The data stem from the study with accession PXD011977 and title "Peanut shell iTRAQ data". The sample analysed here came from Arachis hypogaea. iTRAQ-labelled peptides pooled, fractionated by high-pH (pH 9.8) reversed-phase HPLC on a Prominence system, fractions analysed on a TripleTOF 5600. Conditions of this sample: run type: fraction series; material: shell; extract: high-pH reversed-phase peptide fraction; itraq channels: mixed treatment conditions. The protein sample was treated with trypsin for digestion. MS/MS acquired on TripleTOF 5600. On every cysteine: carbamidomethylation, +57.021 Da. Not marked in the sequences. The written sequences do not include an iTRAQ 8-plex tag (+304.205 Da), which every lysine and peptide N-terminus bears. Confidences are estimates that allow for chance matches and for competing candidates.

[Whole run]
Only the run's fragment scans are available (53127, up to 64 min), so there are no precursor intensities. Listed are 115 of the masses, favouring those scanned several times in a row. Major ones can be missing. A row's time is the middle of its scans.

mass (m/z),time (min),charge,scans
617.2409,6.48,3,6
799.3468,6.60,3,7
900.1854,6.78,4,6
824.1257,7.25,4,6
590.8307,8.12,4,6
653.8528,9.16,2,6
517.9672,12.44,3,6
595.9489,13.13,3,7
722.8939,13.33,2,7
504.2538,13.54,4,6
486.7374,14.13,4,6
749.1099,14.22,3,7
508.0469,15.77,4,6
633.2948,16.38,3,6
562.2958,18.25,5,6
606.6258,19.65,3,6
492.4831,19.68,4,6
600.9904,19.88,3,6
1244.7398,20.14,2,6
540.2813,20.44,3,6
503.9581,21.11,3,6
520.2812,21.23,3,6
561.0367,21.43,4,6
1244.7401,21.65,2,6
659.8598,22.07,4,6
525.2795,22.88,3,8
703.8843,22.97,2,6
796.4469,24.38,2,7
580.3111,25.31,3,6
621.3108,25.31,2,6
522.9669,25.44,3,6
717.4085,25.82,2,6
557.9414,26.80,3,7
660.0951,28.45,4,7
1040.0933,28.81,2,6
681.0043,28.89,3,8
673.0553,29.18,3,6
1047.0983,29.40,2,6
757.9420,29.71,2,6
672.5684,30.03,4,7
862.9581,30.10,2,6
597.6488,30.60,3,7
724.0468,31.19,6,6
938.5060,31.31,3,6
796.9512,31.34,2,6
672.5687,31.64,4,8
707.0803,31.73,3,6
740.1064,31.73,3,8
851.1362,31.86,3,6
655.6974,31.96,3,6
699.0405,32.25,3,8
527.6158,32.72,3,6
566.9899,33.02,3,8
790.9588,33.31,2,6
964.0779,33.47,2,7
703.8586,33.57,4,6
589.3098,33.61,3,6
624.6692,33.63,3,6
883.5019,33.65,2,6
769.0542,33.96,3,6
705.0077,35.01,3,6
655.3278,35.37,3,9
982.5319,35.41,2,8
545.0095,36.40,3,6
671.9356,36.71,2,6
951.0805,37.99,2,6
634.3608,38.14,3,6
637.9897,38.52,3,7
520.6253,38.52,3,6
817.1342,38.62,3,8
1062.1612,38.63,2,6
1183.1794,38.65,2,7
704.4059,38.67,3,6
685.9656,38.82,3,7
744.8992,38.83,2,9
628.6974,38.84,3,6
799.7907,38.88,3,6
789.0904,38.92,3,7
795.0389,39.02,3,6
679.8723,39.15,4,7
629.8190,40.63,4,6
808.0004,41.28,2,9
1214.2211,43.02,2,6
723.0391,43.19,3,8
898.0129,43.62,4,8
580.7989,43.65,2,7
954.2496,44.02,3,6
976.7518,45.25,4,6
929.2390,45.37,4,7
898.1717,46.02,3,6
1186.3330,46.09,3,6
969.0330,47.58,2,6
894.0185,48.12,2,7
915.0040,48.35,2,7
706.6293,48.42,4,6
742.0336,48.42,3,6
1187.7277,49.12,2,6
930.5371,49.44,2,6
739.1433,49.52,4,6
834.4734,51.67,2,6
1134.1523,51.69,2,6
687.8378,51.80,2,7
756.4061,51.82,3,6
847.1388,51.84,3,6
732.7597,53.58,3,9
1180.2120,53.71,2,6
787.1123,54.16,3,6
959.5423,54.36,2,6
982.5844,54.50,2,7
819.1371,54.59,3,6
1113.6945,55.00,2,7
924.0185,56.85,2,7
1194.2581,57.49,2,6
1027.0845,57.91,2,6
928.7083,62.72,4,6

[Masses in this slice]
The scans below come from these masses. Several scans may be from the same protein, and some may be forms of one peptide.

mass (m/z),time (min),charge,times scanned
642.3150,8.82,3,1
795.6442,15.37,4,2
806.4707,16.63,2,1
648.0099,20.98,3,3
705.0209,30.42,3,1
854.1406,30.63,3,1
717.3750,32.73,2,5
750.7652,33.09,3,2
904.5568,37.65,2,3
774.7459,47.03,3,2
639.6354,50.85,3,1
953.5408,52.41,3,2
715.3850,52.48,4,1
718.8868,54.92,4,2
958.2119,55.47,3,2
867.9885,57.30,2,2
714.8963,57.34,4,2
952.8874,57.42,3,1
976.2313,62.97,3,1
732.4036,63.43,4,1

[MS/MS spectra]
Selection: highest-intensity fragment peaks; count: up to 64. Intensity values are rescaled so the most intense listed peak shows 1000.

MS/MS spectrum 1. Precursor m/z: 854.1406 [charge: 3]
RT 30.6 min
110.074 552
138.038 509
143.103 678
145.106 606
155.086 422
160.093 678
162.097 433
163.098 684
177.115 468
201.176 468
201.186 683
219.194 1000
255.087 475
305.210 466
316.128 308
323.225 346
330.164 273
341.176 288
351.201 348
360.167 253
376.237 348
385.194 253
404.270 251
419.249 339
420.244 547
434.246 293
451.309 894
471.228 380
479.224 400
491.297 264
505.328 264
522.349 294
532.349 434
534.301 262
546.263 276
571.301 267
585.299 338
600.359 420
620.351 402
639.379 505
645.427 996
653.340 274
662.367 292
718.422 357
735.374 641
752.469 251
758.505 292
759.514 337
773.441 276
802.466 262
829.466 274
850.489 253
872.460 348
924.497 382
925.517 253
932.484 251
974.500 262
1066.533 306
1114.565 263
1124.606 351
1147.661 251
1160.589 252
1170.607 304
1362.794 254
Suggested sequence: SLDDHSPLPGITVGDIGMK
Confidence: 0.90
From: a variant or close relative of Acyl-coenzyme A oxidase (Ahy_A01g002915, A0A445ES50)
Peak identities:
- 110.074: imm(H)
- 305.210: intact tag
- 434.246: y5 2+
- 451.309: y1
- 471.228: b6-H2O 2+
- 505.328: b2
- 585.299: b8 2+
- 620.351: b3
- 639.379: y3
- 653.340: b10-H2O 2+
- 735.374: b4
- 752.469: y4
- 924.497: y6
- 1124.606: y8

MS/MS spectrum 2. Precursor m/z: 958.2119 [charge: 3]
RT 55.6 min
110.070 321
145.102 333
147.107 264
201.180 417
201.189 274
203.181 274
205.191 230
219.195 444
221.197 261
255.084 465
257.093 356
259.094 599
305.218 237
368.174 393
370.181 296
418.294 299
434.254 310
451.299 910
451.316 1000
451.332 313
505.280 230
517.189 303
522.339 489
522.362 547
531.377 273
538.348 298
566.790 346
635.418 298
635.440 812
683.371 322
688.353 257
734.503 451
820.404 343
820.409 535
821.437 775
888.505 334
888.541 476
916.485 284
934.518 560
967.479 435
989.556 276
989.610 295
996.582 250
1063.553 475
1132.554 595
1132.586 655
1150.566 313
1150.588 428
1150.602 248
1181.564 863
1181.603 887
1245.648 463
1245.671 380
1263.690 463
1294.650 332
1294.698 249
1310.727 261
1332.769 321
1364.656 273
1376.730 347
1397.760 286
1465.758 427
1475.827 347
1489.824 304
Suggested sequence: EASQTLESILVSGEQDFVIAK
Confidence: 0.99
From: protein-disulfide reductase (Ahy_B03g062769, A0A444ZVS4)
Peak identities:
- 434.254: b1
- 451.316: y1
- 522.362: y2
- 635.440: y3
- 734.503: y4
- 821.437: b5
- 934.518: b6
- 1063.553: b7
- 1132.586: b8-H2O
- 1150.588: b8
- 1245.671: b9-H2O
- 1263.690: b9
- 1310.727: y9
- 1376.730: b10
- 1397.760: y10
- 1475.827: b11

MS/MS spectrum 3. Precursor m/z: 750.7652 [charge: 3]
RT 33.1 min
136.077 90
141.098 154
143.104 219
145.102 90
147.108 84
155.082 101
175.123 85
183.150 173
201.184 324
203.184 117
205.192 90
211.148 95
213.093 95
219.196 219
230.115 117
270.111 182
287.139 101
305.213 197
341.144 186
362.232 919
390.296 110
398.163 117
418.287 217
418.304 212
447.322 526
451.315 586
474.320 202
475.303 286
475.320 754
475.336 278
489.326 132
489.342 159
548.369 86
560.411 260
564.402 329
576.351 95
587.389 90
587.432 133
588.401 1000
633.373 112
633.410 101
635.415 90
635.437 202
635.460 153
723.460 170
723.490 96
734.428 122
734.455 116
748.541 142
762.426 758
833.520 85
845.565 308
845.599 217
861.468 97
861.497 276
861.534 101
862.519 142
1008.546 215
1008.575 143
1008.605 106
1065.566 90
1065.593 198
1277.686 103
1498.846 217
Suggested sequence: LASGEVFGPDQPIALK
Confidence: 0.99
From: Malate dehydrogenase [NADP], chloroplastic (Ahy_B09g098555, A0A444XRL1)
Peak identities:
- 305.213: intact tag
- 341.144: PDQ internal
- 390.296: a1
- 418.304: b1
- 451.315: y1
- 489.342: b2
- 548.369: a3
- 564.402: y2
- 635.437: y3
- 762.426: b5
- 845.565: y5
- 861.497: b6
- 1008.575: b7
- 1065.593: b8
- 1277.686: b10

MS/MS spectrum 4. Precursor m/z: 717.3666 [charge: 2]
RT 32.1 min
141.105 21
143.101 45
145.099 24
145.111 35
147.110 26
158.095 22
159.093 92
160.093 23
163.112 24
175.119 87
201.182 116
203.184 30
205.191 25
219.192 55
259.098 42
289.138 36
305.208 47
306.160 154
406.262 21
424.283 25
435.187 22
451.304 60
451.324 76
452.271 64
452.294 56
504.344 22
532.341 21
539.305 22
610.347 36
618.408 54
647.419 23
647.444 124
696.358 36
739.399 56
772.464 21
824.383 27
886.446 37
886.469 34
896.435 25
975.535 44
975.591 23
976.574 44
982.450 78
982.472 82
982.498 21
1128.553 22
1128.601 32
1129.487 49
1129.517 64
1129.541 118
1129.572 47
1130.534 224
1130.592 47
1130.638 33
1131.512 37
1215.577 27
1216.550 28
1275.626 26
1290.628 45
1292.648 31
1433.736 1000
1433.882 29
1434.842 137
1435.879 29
Suggested sequence: FSAEFIEMR
Confidence: 0.99
From: PX domain-containing protein (Ahy_A02g005642, A0A445E7D1)
Peak identities:
- 158.095: y1-NH3
- 175.119: y1
- 289.138: y2-NH3
- 306.160: y2
- 424.283: a1
- 539.305: b2
- 610.347: b3
- 739.399: b4
- 824.383: y6
- 886.469: b5
- 982.472: y8
- 1128.601: b7
- 1433.736: p

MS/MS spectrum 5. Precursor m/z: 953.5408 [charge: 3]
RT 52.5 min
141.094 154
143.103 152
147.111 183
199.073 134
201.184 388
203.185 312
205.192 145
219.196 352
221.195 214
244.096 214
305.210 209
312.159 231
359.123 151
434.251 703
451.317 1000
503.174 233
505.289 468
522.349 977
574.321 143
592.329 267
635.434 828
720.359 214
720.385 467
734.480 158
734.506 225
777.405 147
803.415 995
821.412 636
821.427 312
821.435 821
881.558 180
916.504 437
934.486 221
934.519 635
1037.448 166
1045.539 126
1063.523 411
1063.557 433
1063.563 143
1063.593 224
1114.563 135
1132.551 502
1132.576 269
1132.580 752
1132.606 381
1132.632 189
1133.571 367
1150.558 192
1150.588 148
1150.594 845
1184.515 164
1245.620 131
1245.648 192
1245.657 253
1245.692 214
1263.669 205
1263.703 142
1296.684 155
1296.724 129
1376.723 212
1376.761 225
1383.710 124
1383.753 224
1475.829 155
Suggested sequence: EASQTLESILVSGDQDFVIAK
Confidence: 0.99
From: a variant or close relative of protein-disulfide reductase (Ahy_B03g062769, A0A444ZVS4)
Peak identities:
- 305.210: intact tag
- 434.251: b1
- 451.317: y1
- 505.289: b2
- 522.349: y2
- 574.321: b3-H2O
- 592.329: b3
- 635.434: y3
- 720.385: b4
- 734.506: y4
- 803.415: b5-H2O
- 821.427: b5
- 916.504: b6-H2O
- 934.519: b6
- 1045.539: b7-H2O
- 1063.557: b7
- 1132.580: b8-H2O
- 1133.571: b8-NH3
- 1150.588: b8
- 1245.657: b9-H2O
- 1263.669: b9
- 1296.724: y9
- 1376.761: b10
- 1383.753: y10
- 1475.829: b11

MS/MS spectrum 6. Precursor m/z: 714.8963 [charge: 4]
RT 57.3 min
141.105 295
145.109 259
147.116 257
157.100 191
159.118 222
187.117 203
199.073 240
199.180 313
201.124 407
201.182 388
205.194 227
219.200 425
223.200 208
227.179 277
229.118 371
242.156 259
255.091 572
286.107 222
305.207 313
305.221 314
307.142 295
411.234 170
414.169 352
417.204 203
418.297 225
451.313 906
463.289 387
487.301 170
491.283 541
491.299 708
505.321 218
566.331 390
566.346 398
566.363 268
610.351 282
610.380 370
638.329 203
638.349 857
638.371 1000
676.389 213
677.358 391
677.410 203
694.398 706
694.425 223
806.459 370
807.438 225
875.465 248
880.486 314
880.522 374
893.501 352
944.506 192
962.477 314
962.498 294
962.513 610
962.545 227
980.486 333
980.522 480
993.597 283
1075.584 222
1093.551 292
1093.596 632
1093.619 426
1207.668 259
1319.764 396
Suggested sequence: WFPASSLILQSTDLLSVQDK
Confidence: 0.99
From: AB hydrolase-1 domain-containing protein (Ahy_A06g028183, A0A445CQG9)
Peak identities:
- 451.313: y1
- 463.289: a1
- 491.299: b1
- 566.346: y2
- 610.380: a2
- 638.371: b2
- 676.389: y3-H2O
- 694.398: y3
- 806.459: b4
- 875.465: b5-H2O
- 880.522: y5
- 893.501: b5
- 962.498: b6-H2O
- 980.522: b6
- 993.597: y6
- 1075.584: b7-H2O
- 1093.596: b7
- 1319.764: b9

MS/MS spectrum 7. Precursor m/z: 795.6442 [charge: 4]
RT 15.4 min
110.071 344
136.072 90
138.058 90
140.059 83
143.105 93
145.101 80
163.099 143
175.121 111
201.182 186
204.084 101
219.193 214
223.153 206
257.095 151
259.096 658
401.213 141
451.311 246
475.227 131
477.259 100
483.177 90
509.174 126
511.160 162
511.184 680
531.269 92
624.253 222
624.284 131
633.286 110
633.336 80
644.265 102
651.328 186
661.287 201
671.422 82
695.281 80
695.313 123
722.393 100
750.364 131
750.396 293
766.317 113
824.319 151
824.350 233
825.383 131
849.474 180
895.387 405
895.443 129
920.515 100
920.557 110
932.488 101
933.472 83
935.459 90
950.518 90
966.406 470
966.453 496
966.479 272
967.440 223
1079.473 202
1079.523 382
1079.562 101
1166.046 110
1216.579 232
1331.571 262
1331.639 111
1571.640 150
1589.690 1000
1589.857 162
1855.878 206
Suggested sequence: GDSSVVTESSASEDMSTGLDSKPER
Confidence: 0.90
From: DRBM domain-containing protein (Ahy_B03g068248, A0A445A937)
Peak identities:
- 175.121: y1
- 401.213: y3
- 477.259: b2
- 651.328: b4
- 750.396: b5
- 849.474: b6
- 920.557: y5
- 932.488: b7-H2O
- 950.518: b7
- 1079.562: b8
- 1166.046: y19 2+
- 1855.878: y14

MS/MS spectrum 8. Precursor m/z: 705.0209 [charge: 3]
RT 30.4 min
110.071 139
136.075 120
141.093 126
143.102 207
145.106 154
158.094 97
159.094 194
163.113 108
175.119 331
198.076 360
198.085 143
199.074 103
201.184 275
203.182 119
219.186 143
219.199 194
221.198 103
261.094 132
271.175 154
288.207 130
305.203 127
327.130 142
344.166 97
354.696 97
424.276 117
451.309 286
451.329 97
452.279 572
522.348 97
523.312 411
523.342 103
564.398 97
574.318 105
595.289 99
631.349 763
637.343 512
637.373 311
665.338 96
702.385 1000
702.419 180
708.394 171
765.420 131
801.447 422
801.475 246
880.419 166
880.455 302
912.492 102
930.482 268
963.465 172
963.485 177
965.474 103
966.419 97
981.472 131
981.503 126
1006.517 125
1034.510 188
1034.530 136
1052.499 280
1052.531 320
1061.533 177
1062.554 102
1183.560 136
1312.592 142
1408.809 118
Suggested sequence: FANAGDTAMEVAGNTAIR
Confidence: 0.99
From: PPPDE domain-containing protein (Ahy_B05g073917, A0A444YXC7)
Peak identities:
- 158.094: y1-NH3
- 175.119: y1
- 271.175: y2-NH3
- 288.207: y2
- 452.279: b1
- 523.312: b2
- 631.349: y6
- 637.373: b3
- 702.385: y7
- 708.394: b4
- 765.420: b5
- 801.447: y8
- 880.455: b6
- 912.492: y9-H2O
- 963.485: b7-H2O
- 981.503: b7
- 1034.530: b8-H2O
- 1052.531: b8
- 1061.533: y10
- 1183.560: b9
- 1312.592: b10

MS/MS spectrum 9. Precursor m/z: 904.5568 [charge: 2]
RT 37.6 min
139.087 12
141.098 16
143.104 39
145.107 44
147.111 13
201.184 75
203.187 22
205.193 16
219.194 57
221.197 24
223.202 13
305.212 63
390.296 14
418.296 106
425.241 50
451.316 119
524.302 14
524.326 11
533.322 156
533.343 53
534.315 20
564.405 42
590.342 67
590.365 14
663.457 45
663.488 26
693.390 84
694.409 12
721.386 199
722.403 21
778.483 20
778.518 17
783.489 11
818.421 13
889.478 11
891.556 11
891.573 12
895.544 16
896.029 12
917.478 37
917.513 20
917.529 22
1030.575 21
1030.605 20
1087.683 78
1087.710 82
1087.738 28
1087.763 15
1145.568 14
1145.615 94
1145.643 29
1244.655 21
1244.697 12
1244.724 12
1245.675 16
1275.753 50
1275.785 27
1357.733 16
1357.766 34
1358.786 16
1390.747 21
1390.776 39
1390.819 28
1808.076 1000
Suggested sequence: IDGMPVIDVIK
Confidence: 0.99
From: Malate dehydrogenase [NADP], chloroplastic (Ahy_B09g098555, A0A444XRL1)
Peak identities:
- 305.212: intact tag
- 390.296: a1
- 418.296: b1
- 425.241: PVID internal
- 451.316: y1
- 533.322: b2
- 564.405: y2
- 590.342: b3
- 693.390: a4
- 721.386: b4
- 778.483: y4
- 891.573: y5
- 895.544: p-H2O 2+
- 896.029: p-NH3 2+
- 917.513: b6
- 1030.605: b7
- 1087.710: y7
- 1145.615: b8
- 1244.697: b9
- 1275.753: y9
- 1357.766: b10
- 1390.776: y10
- 1808.076: p

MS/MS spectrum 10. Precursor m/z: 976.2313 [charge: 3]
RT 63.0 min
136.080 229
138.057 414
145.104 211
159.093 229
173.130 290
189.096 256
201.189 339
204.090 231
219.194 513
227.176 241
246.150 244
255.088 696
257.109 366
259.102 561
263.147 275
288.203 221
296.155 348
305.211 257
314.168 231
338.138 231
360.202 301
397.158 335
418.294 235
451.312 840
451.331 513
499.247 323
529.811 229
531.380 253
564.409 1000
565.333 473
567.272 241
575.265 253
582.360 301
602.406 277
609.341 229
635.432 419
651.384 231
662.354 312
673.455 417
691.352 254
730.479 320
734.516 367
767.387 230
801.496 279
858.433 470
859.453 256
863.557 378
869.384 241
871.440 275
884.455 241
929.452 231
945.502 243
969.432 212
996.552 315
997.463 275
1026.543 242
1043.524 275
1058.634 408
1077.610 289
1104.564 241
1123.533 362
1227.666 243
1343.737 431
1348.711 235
Suggested sequence: LLAAGAEQAVDYITEDVEVAIK
Confidence: 0.99
From: Enoyl reductase (ER) domain-containing protein (Ahy_A08g040309, A0A445BYT8)
Peak identities:
- 305.211: intact tag
- 418.294: b1
- 451.312: y1
- 531.380: b2
- 564.409: y2
- 635.432: y3
- 673.455: b4
- 730.479: b5
- 734.516: y4
- 863.557: y5
- 1058.634: b8
- 1343.737: b11

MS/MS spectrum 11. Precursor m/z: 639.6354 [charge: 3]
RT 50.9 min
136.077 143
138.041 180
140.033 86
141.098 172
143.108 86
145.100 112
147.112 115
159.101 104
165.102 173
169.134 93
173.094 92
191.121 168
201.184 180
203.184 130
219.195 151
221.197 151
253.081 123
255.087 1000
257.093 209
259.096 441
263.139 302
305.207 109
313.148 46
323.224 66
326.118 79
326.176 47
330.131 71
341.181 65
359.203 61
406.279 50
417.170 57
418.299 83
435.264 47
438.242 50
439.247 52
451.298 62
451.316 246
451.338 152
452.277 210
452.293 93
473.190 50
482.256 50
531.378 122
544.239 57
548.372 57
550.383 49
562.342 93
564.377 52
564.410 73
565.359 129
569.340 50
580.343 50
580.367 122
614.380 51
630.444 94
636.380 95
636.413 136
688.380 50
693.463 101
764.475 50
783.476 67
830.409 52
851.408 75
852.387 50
Suggested sequence: no reliable match

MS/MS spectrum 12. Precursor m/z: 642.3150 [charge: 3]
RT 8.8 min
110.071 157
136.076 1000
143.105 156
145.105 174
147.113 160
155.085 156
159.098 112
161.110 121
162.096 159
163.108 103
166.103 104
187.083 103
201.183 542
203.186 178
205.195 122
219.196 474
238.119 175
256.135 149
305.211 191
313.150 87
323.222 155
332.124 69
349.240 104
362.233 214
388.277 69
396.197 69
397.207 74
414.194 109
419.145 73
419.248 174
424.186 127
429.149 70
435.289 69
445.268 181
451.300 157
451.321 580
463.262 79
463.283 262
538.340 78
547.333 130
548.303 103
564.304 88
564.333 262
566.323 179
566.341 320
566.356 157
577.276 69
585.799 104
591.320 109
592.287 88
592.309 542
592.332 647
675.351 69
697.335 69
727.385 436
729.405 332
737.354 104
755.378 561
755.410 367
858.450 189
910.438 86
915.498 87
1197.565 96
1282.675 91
Suggested sequence: GTEYPGTGEYDK
Confidence: 0.99
From: Peptide-methionine (R)-S-oxide reductase (Ahy_A03g011777, A0A445DRQ7)
Peak identities:
- 136.076: imm(Y)
- 305.211: intact tag
- 313.150: PGTG internal
- 362.233: b1
- 435.289: a2
- 445.268: b2-H2O
- 451.321: y1
- 463.283: b2
- 564.333: a3
- 566.341: y2
- 585.799: y8 2+
- 592.332: b3
- 727.385: a4
- 729.405: y3
- 755.378: b4
- 858.450: y4

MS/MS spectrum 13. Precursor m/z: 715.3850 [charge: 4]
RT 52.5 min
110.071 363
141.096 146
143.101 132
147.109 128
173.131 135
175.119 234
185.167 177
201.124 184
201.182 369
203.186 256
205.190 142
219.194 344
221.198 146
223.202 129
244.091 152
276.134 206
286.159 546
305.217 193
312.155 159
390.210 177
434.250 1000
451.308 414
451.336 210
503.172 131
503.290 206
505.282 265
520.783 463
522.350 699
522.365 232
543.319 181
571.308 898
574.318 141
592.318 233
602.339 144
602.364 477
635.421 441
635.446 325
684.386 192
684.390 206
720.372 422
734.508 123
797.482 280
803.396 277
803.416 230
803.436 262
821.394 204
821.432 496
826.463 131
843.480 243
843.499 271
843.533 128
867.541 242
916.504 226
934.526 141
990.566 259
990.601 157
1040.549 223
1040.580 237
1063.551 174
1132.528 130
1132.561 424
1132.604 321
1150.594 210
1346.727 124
The same neutral mass as scan 5, in a different charge state and at about the same time. Shared peaks include that scan's b4, b5, b6, b7, b8, y2, y3 and y4.
Suggested sequence: EASQTLESILVSGDQDFVIAK
Confidence: 0.99
From: a variant or close relative of protein-disulfide reductase (Ahy_B03g062769, A0A444ZVS4)
Peak identities:
- 434.250: b1
- 522.350: y2
- 574.318: b3-H2O
- 592.318: b3
- 635.446: y3
- 720.372: b4
- 734.508: y4
- 803.416: b5-H2O
- 821.432: b5
- 916.504: b6-H2O
- 934.526: b6
- 1063.551: b7
- 1132.561: b8-H2O
- 1150.594: b8
Likely also present: EHILAGDIFQIVLSQR/3 at m/z 715.07, with y1 175.119, y3 390.210, y4 503.290, y5 602.364, b4 797.482, y7 843.499, y8 990.566

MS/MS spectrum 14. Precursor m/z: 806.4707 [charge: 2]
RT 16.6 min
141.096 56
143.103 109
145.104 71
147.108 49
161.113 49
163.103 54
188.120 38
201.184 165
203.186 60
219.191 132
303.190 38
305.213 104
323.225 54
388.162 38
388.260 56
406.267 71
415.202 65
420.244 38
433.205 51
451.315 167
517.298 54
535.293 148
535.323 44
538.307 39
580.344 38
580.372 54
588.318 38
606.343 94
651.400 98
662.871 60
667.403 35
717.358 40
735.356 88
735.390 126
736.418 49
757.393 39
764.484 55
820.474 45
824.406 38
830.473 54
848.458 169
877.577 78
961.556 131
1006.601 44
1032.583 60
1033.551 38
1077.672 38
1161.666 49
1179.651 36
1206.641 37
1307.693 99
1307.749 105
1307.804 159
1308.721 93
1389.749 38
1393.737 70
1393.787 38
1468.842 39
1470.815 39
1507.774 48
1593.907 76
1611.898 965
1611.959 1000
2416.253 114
Suggested sequence: TEAELLAEK
Confidence: 0.99
From: Malate dehydrogenase [NADP], chloroplastic (Ahy_B09g098555, A0A444XRL1)
Peak identities:
- 305.213: intact tag
- 406.267: b1
- 451.315: y1
- 517.298: b2-H2O
- 535.293: b2
- 580.372: y2
- 588.318: b3-H2O
- 606.343: b3
- 651.400: y3
- 717.358: b4-H2O
- 735.390: b4
- 764.484: y4
- 820.474: a5
- 848.458: b5
- 877.577: y5
- 961.556: b6
- 1006.601: y6
- 1032.583: b7

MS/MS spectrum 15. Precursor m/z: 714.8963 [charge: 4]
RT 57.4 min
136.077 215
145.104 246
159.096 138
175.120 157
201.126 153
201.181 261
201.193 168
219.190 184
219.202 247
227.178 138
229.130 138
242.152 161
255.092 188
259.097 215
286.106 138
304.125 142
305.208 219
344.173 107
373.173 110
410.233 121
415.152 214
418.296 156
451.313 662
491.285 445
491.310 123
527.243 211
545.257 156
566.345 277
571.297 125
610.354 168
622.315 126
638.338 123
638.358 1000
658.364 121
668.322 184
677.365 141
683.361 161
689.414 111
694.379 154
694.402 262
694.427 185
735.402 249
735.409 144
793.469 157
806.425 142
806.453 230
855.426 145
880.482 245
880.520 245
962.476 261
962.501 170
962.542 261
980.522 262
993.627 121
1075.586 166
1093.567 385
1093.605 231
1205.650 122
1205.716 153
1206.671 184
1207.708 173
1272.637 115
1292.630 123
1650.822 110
Same precursor as scan 6 and at about the same time. Shared peaks include scan 6's b2, b4, b6, b7, y1, y2, y3 and y5.
Suggested sequence: WFPASSLILQSTDLLSVQDK
Confidence: 0.99
From: AB hydrolase-1 domain-containing protein (Ahy_A06g028183, A0A445CQG9)
Peak identities:
- 451.313: y1
- 491.285: b1
- 566.345: y2
- 610.354: a2
- 638.358: b2
- 677.365: y3-NH3
- 694.402: y3
- 735.409: b3
- 793.469: y4
- 806.453: b4
- 880.520: y5
- 962.501: b6-H2O
- 980.522: b6
- 1075.586: b7-H2O
- 1093.605: b7
- 1206.671: b8

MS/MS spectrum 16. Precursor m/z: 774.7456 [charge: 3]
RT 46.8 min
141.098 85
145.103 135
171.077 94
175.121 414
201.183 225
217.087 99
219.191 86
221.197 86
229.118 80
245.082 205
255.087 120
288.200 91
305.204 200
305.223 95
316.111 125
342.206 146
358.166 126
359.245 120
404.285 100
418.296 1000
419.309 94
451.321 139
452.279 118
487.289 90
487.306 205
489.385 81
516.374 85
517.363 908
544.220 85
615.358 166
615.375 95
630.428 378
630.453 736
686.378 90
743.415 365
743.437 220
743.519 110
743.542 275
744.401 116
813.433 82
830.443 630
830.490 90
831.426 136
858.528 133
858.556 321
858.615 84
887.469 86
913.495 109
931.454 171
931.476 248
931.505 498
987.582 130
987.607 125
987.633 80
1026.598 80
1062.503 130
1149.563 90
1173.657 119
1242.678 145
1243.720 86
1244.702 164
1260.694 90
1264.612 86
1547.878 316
Suggested sequence: IVILDEADSMTSGAQQALR
Confidence: 0.99
From: AAA+ ATPase domain-containing protein (Ahy_A01g002334, A0A445EQV1)
Peak identities:
- 175.121: y1
- 229.118: LD internal
- 288.200: y2
- 359.245: y3
- 418.296: b1
- 487.306: y4
- 517.363: b2
- 615.358: y5
- 630.453: b3
- 743.415: y7
- 743.542: b4
- 813.433: y8-NH3
- 830.443: y8
- 858.556: b5
- 913.495: y9-H2O
- 931.505: y9
- 987.607: b6
- 1149.563: y11
- 1173.657: b8
- 1242.678: b9-H2O
- 1260.694: b9
- 1264.612: y12

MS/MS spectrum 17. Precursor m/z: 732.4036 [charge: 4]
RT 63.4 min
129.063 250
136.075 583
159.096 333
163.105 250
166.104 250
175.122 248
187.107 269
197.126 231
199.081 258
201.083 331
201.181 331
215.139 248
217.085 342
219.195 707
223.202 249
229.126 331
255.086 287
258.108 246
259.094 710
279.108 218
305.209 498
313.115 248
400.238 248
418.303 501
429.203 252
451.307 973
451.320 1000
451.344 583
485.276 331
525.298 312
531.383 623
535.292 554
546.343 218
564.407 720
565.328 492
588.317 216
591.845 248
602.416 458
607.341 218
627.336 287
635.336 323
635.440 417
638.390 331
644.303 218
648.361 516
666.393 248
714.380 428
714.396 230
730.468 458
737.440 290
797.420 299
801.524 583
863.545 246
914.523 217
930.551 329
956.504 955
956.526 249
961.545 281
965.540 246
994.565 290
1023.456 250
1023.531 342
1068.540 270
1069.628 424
Same neutral mass as scan 10, in a different charge state and at about the same time. Shared peaks include that scan's b1, b2, b5, y1, y2, y3 and y5.
Suggested sequence: LLAAGAEQAVDYITEDVEVAIK
Confidence: 0.90
From: Enoyl reductase (ER) domain-containing protein (Ahy_A08g040309, A0A445BYT8)
Peak identities:
- 136.075: imm(Y)
- 258.108: GAE internal
- 418.303: b1
- 451.320: y1
- 531.383: b2
- 564.407: y2
- 602.416: b3
- 635.440: y3
- 730.468: b5
- 801.524: b6
- 863.545: y5
- 930.551: b7

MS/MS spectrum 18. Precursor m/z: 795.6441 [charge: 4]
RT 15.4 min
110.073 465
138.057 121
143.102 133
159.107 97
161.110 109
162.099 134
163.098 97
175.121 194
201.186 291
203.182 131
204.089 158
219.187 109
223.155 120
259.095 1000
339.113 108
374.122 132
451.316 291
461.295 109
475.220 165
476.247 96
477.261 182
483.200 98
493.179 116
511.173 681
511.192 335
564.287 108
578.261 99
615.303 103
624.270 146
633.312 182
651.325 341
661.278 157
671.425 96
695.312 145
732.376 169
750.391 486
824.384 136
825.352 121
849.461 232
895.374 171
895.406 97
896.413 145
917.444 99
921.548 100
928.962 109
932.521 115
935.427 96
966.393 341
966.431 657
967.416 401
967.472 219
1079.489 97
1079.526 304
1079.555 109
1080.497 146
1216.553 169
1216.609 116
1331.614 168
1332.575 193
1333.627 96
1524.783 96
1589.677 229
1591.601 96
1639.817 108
The same precursor as scan 7 and at about the same time. The peaks in common include scan 7's b2, b4, b5, b6, b8 and y1.
Suggested sequence: GDSSVVTESSASEDMSTGLDSKPER
Confidence: 0.90
From: DRBM domain-containing protein (Ahy_B03g068248, A0A445A937)
Peak identities:
- 175.121: y1
- 477.261: b2
- 564.287: b3
- 633.312: b4-H2O
- 651.325: b4
- 732.376: b5-H2O
- 750.391: b5
- 849.461: b6
- 1079.555: b8
- 1524.783: y11
- 1639.817: y12

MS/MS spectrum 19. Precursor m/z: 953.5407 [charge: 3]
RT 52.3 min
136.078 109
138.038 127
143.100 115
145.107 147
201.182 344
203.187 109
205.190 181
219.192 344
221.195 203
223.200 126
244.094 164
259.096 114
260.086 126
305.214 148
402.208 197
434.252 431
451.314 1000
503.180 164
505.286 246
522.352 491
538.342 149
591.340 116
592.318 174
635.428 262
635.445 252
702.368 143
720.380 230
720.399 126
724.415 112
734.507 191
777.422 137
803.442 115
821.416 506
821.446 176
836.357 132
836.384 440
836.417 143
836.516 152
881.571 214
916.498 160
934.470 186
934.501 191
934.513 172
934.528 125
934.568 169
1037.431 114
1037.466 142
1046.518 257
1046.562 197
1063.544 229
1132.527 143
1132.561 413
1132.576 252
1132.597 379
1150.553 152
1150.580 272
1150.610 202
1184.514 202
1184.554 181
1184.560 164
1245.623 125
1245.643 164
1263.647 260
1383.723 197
Same precursor as scan 5 and at about the same time. Shared peaks include that scan's b7, b8, b9, y1, y2, y3, y4 and y10.
Suggested sequence: EASQTLESILVSGDQDFVIAK
Confidence: 0.99
From: a variant or close relative of protein-disulfide reductase (Ahy_B03g062769, A0A444ZVS4)
Peak identities:
- 260.086: SGD internal
- 434.252: b1
- 451.314: y1
- 505.286: b2
- 522.352: y2
- 592.318: b3
- 635.445: y3
- 702.368: b4-H2O
- 720.380: b4
- 734.507: y4
- 821.416: b5
- 881.571: y5
- 916.498: b6-H2O
- 934.513: b6
- 1046.518: b7-NH3
- 1063.544: b7
- 1132.576: b8-H2O
- 1150.580: b8
- 1245.643: b9-H2O
- 1263.647: b9
- 1383.723: y10

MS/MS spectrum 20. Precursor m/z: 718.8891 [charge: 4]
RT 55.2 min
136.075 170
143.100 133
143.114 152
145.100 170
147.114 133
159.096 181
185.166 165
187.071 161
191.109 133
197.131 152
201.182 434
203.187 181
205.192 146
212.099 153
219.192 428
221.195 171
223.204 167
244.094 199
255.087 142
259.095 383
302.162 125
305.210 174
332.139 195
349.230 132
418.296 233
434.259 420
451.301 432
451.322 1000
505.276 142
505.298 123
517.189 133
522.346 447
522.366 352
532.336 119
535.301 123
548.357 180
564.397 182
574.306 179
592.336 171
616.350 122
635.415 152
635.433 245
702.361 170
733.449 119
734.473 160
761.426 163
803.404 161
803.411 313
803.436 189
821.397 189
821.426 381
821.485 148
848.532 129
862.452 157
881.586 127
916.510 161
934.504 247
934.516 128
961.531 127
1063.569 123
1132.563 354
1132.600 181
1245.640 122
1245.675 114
The same neutral mass as scan 2, in a different charge state and at about the same time. Shared peaks include that scan's b1, b5, b6, b7, y1 and y3.
Suggested sequence: EASQTLESILVSGEQDFVIAK
Confidence: 0.99
From: protein-disulfide reductase (Ahy_B03g062769, A0A444ZVS4)
Peak identities:
- 434.259: b1
- 451.322: y1
- 505.298: b2
- 522.346: y2
- 574.306: b3-H2O
- 592.336: b3
- 635.433: y3
- 702.361: b4-H2O
- 803.411: b5-H2O
- 821.426: b5
- 881.586: y5
- 916.510: b6-H2O
- 934.516: b6
- 961.531: y15-NH3 2+
- 1063.569: b7
- 1132.563: b8-H2O
- 1132.600: y18-NH3 2+
- 1245.675: b9-H2O

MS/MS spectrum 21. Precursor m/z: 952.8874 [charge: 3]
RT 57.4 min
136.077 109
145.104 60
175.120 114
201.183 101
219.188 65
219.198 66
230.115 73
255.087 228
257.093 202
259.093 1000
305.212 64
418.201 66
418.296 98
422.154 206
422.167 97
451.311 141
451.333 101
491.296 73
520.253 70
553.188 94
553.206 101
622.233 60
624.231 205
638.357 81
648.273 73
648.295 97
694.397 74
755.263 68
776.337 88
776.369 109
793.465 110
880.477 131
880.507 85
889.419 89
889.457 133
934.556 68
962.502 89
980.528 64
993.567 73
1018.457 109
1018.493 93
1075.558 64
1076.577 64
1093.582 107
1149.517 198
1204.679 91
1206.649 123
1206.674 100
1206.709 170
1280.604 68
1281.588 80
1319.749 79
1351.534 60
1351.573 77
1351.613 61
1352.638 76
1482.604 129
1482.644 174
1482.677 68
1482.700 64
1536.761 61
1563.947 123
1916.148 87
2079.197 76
The same neutral mass as scan 6, in a different charge state and at about the same time. Recurring here: that scan's b1, b2, b6, b7, b9, y1, y3 and y5.
Suggested sequence: WFPASSLILQSTDLLSVQDK
Confidence: 0.99
From: AB hydrolase-1 domain-containing protein (Ahy_A06g028183, A0A445CQG9)
Peak identities:
- 305.212: intact tag
- 451.311: y1
- 491.296: b1
- 638.357: b2
- 694.397: y3
- 793.465: y4
- 880.507: y5
- 962.502: b6-H2O
- 980.528: b6
- 993.567: y6
- 1075.558: b7-H2O
- 1093.582: b7
- 1204.679: y8-NH3
- 1206.674: b8
- 1319.749: b9

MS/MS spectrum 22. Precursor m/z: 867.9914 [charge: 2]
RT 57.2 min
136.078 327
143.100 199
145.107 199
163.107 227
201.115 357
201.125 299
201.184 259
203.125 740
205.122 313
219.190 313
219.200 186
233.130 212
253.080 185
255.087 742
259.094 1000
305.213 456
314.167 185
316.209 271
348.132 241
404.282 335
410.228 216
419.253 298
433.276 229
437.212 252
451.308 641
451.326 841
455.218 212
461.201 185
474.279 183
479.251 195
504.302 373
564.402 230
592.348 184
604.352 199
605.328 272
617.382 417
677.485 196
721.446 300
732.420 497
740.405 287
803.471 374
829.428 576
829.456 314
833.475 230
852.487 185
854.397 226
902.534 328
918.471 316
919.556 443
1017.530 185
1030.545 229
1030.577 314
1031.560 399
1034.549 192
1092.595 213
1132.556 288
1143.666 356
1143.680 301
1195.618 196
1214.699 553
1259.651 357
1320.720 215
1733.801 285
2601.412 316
Suggested sequence: GAALN[Deamidated]AVQIAEM[Oxidation]LL
Confidence: 0.99
From: aspartate-semialdehyde dehydrogenase (Ahy_A03g010781, A0A445DNJ6)
Peak identities:
- 305.213: intact tag
- 433.276: b2
- 504.302: b3
- 617.382: b4
- 732.420: b5
- 803.471: b6
- 902.534: b7
- 1030.577: b8
- 1143.666: b9
- 1214.699: b10

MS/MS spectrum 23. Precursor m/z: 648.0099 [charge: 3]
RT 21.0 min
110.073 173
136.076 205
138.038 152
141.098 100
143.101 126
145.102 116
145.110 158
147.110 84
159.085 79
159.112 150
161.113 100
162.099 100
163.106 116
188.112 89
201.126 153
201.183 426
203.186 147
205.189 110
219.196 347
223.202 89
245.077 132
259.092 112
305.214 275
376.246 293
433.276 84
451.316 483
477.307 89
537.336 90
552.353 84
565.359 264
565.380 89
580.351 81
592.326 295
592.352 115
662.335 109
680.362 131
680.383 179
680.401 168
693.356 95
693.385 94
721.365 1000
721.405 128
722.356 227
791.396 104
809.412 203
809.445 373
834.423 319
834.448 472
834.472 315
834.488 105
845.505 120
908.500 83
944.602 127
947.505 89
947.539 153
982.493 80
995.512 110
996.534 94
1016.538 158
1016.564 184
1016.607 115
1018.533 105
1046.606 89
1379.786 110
Suggested sequence: ATDEILSVEDNK
Confidence: 0.99
From: Uncharacterized protein (Ahy_B03g063019, A0A444ZVZ3)
Peak identities:
- 305.214: intact tag
- 376.246: b1
- 451.316: y1
- 565.359: y2
- 592.326: b3
- 680.383: y3
- 721.365: b4
- 809.445: y4
- 834.448: b5
- 908.500: y5
- 947.539: b6
- 995.512: y6
- 1016.564: b7-H2O

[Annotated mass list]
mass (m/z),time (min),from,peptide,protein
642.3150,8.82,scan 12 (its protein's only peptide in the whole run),GTEYPGTGEYDK,Peptide-methionine (R)-S-oxide reductase (A0A445DRQ7) (rests on one peptide)
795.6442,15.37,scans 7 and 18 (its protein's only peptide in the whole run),GDSSVVTESSASEDMSTGLDSKPER,DRBM domain-containing protein (A0A445A937) (rests on one peptide)
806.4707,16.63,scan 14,TEAELLAEK,"Malate dehydrogenase [NADP], chloroplastic (A0A444XRL1)"
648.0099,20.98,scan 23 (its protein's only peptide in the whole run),ATDEILSVEDNK,Uncharacterized protein (A0A444ZVZ3) (rests on one peptide)
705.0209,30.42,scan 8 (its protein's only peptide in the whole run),FANAGDTAMEVAGNTAIR,PPPDE domain-containing protein (A0A444YXC7) (rests on one peptide)
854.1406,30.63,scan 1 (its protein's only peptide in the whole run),SLDDHSPLPGITVGDIGMK,a variant or close relative of Acyl-coenzyme A oxidase (A0A445ES50) (rests on one peptide)
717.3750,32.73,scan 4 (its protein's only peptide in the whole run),FSAEFIEMR,PX domain-containing protein (A0A445E7D1) (rests on one peptide)
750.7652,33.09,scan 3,LASGEVFGPDQPIALK,"Malate dehydrogenase [NADP], chloroplastic (A0A444XRL1)"
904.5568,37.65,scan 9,IDGMPVIDVIK,"Malate dehydrogenase [NADP], chloroplastic (A0A444XRL1)"
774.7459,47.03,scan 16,IVILDEADSMTSGAQQALR,AAA+ ATPase domain-containing protein (A0A445EQV1)
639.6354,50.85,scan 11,no label,-
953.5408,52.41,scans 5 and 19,EASQTLESILVSGDQDFVIAK,a variant or close relative of protein-disulfide reductase (A0A444ZVS4)
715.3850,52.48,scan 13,EASQTLESILVSGDQDFVIAK,a variant or close relative of protein-disulfide reductase (A0A444ZVS4)
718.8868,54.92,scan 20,EASQTLESILVSGEQDFVIAK,protein-disulfide reductase (A0A444ZVS4)
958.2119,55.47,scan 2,EASQTLESILVSGEQDFVIAK,protein-disulfide reductase (A0A444ZVS4)
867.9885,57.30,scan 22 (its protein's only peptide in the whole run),GAALN[Deamidated]AVQIAEM[Oxidation]LL,aspartate-semialdehyde dehydrogenase (A0A445DNJ6) (rests on one peptide)
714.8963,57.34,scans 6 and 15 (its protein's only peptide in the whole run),WFPASSLILQSTDLLSVQDK,AB hydrolase-1 domain-containing protein (A0A445CQG9) (rests on one peptide)
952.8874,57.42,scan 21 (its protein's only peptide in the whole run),WFPASSLILQSTDLLSVQDK,AB hydrolase-1 domain-containing protein (A0A445CQG9) (rests on one peptide)
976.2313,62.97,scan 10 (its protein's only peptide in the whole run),LLAAGAEQAVDYITEDVEVAIK,Enoyl reductase (ER) domain-containing protein (A0A445BYT8) (rests on one peptide)
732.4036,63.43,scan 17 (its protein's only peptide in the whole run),LLAAGAEQAVDYITEDVEVAIK,Enoyl reductase (ER) domain-containing protein (A0A445BYT8) (rests on one peptide)

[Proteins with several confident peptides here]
- Scans 2, 5, 13, 19 and 20: 2 peptides of protein-disulfide reductase (Ahy_B03g062769, A0A444ZVS4) or of its close relatives.
- Scans 3, 9 and 14: 3 peptides of Malate dehydrogenase [NADP], chloroplastic (Ahy_B09g098555, A0A444XRL1). These scans cover residues 114-129, 290-300 and 405-413 of its 439 residues.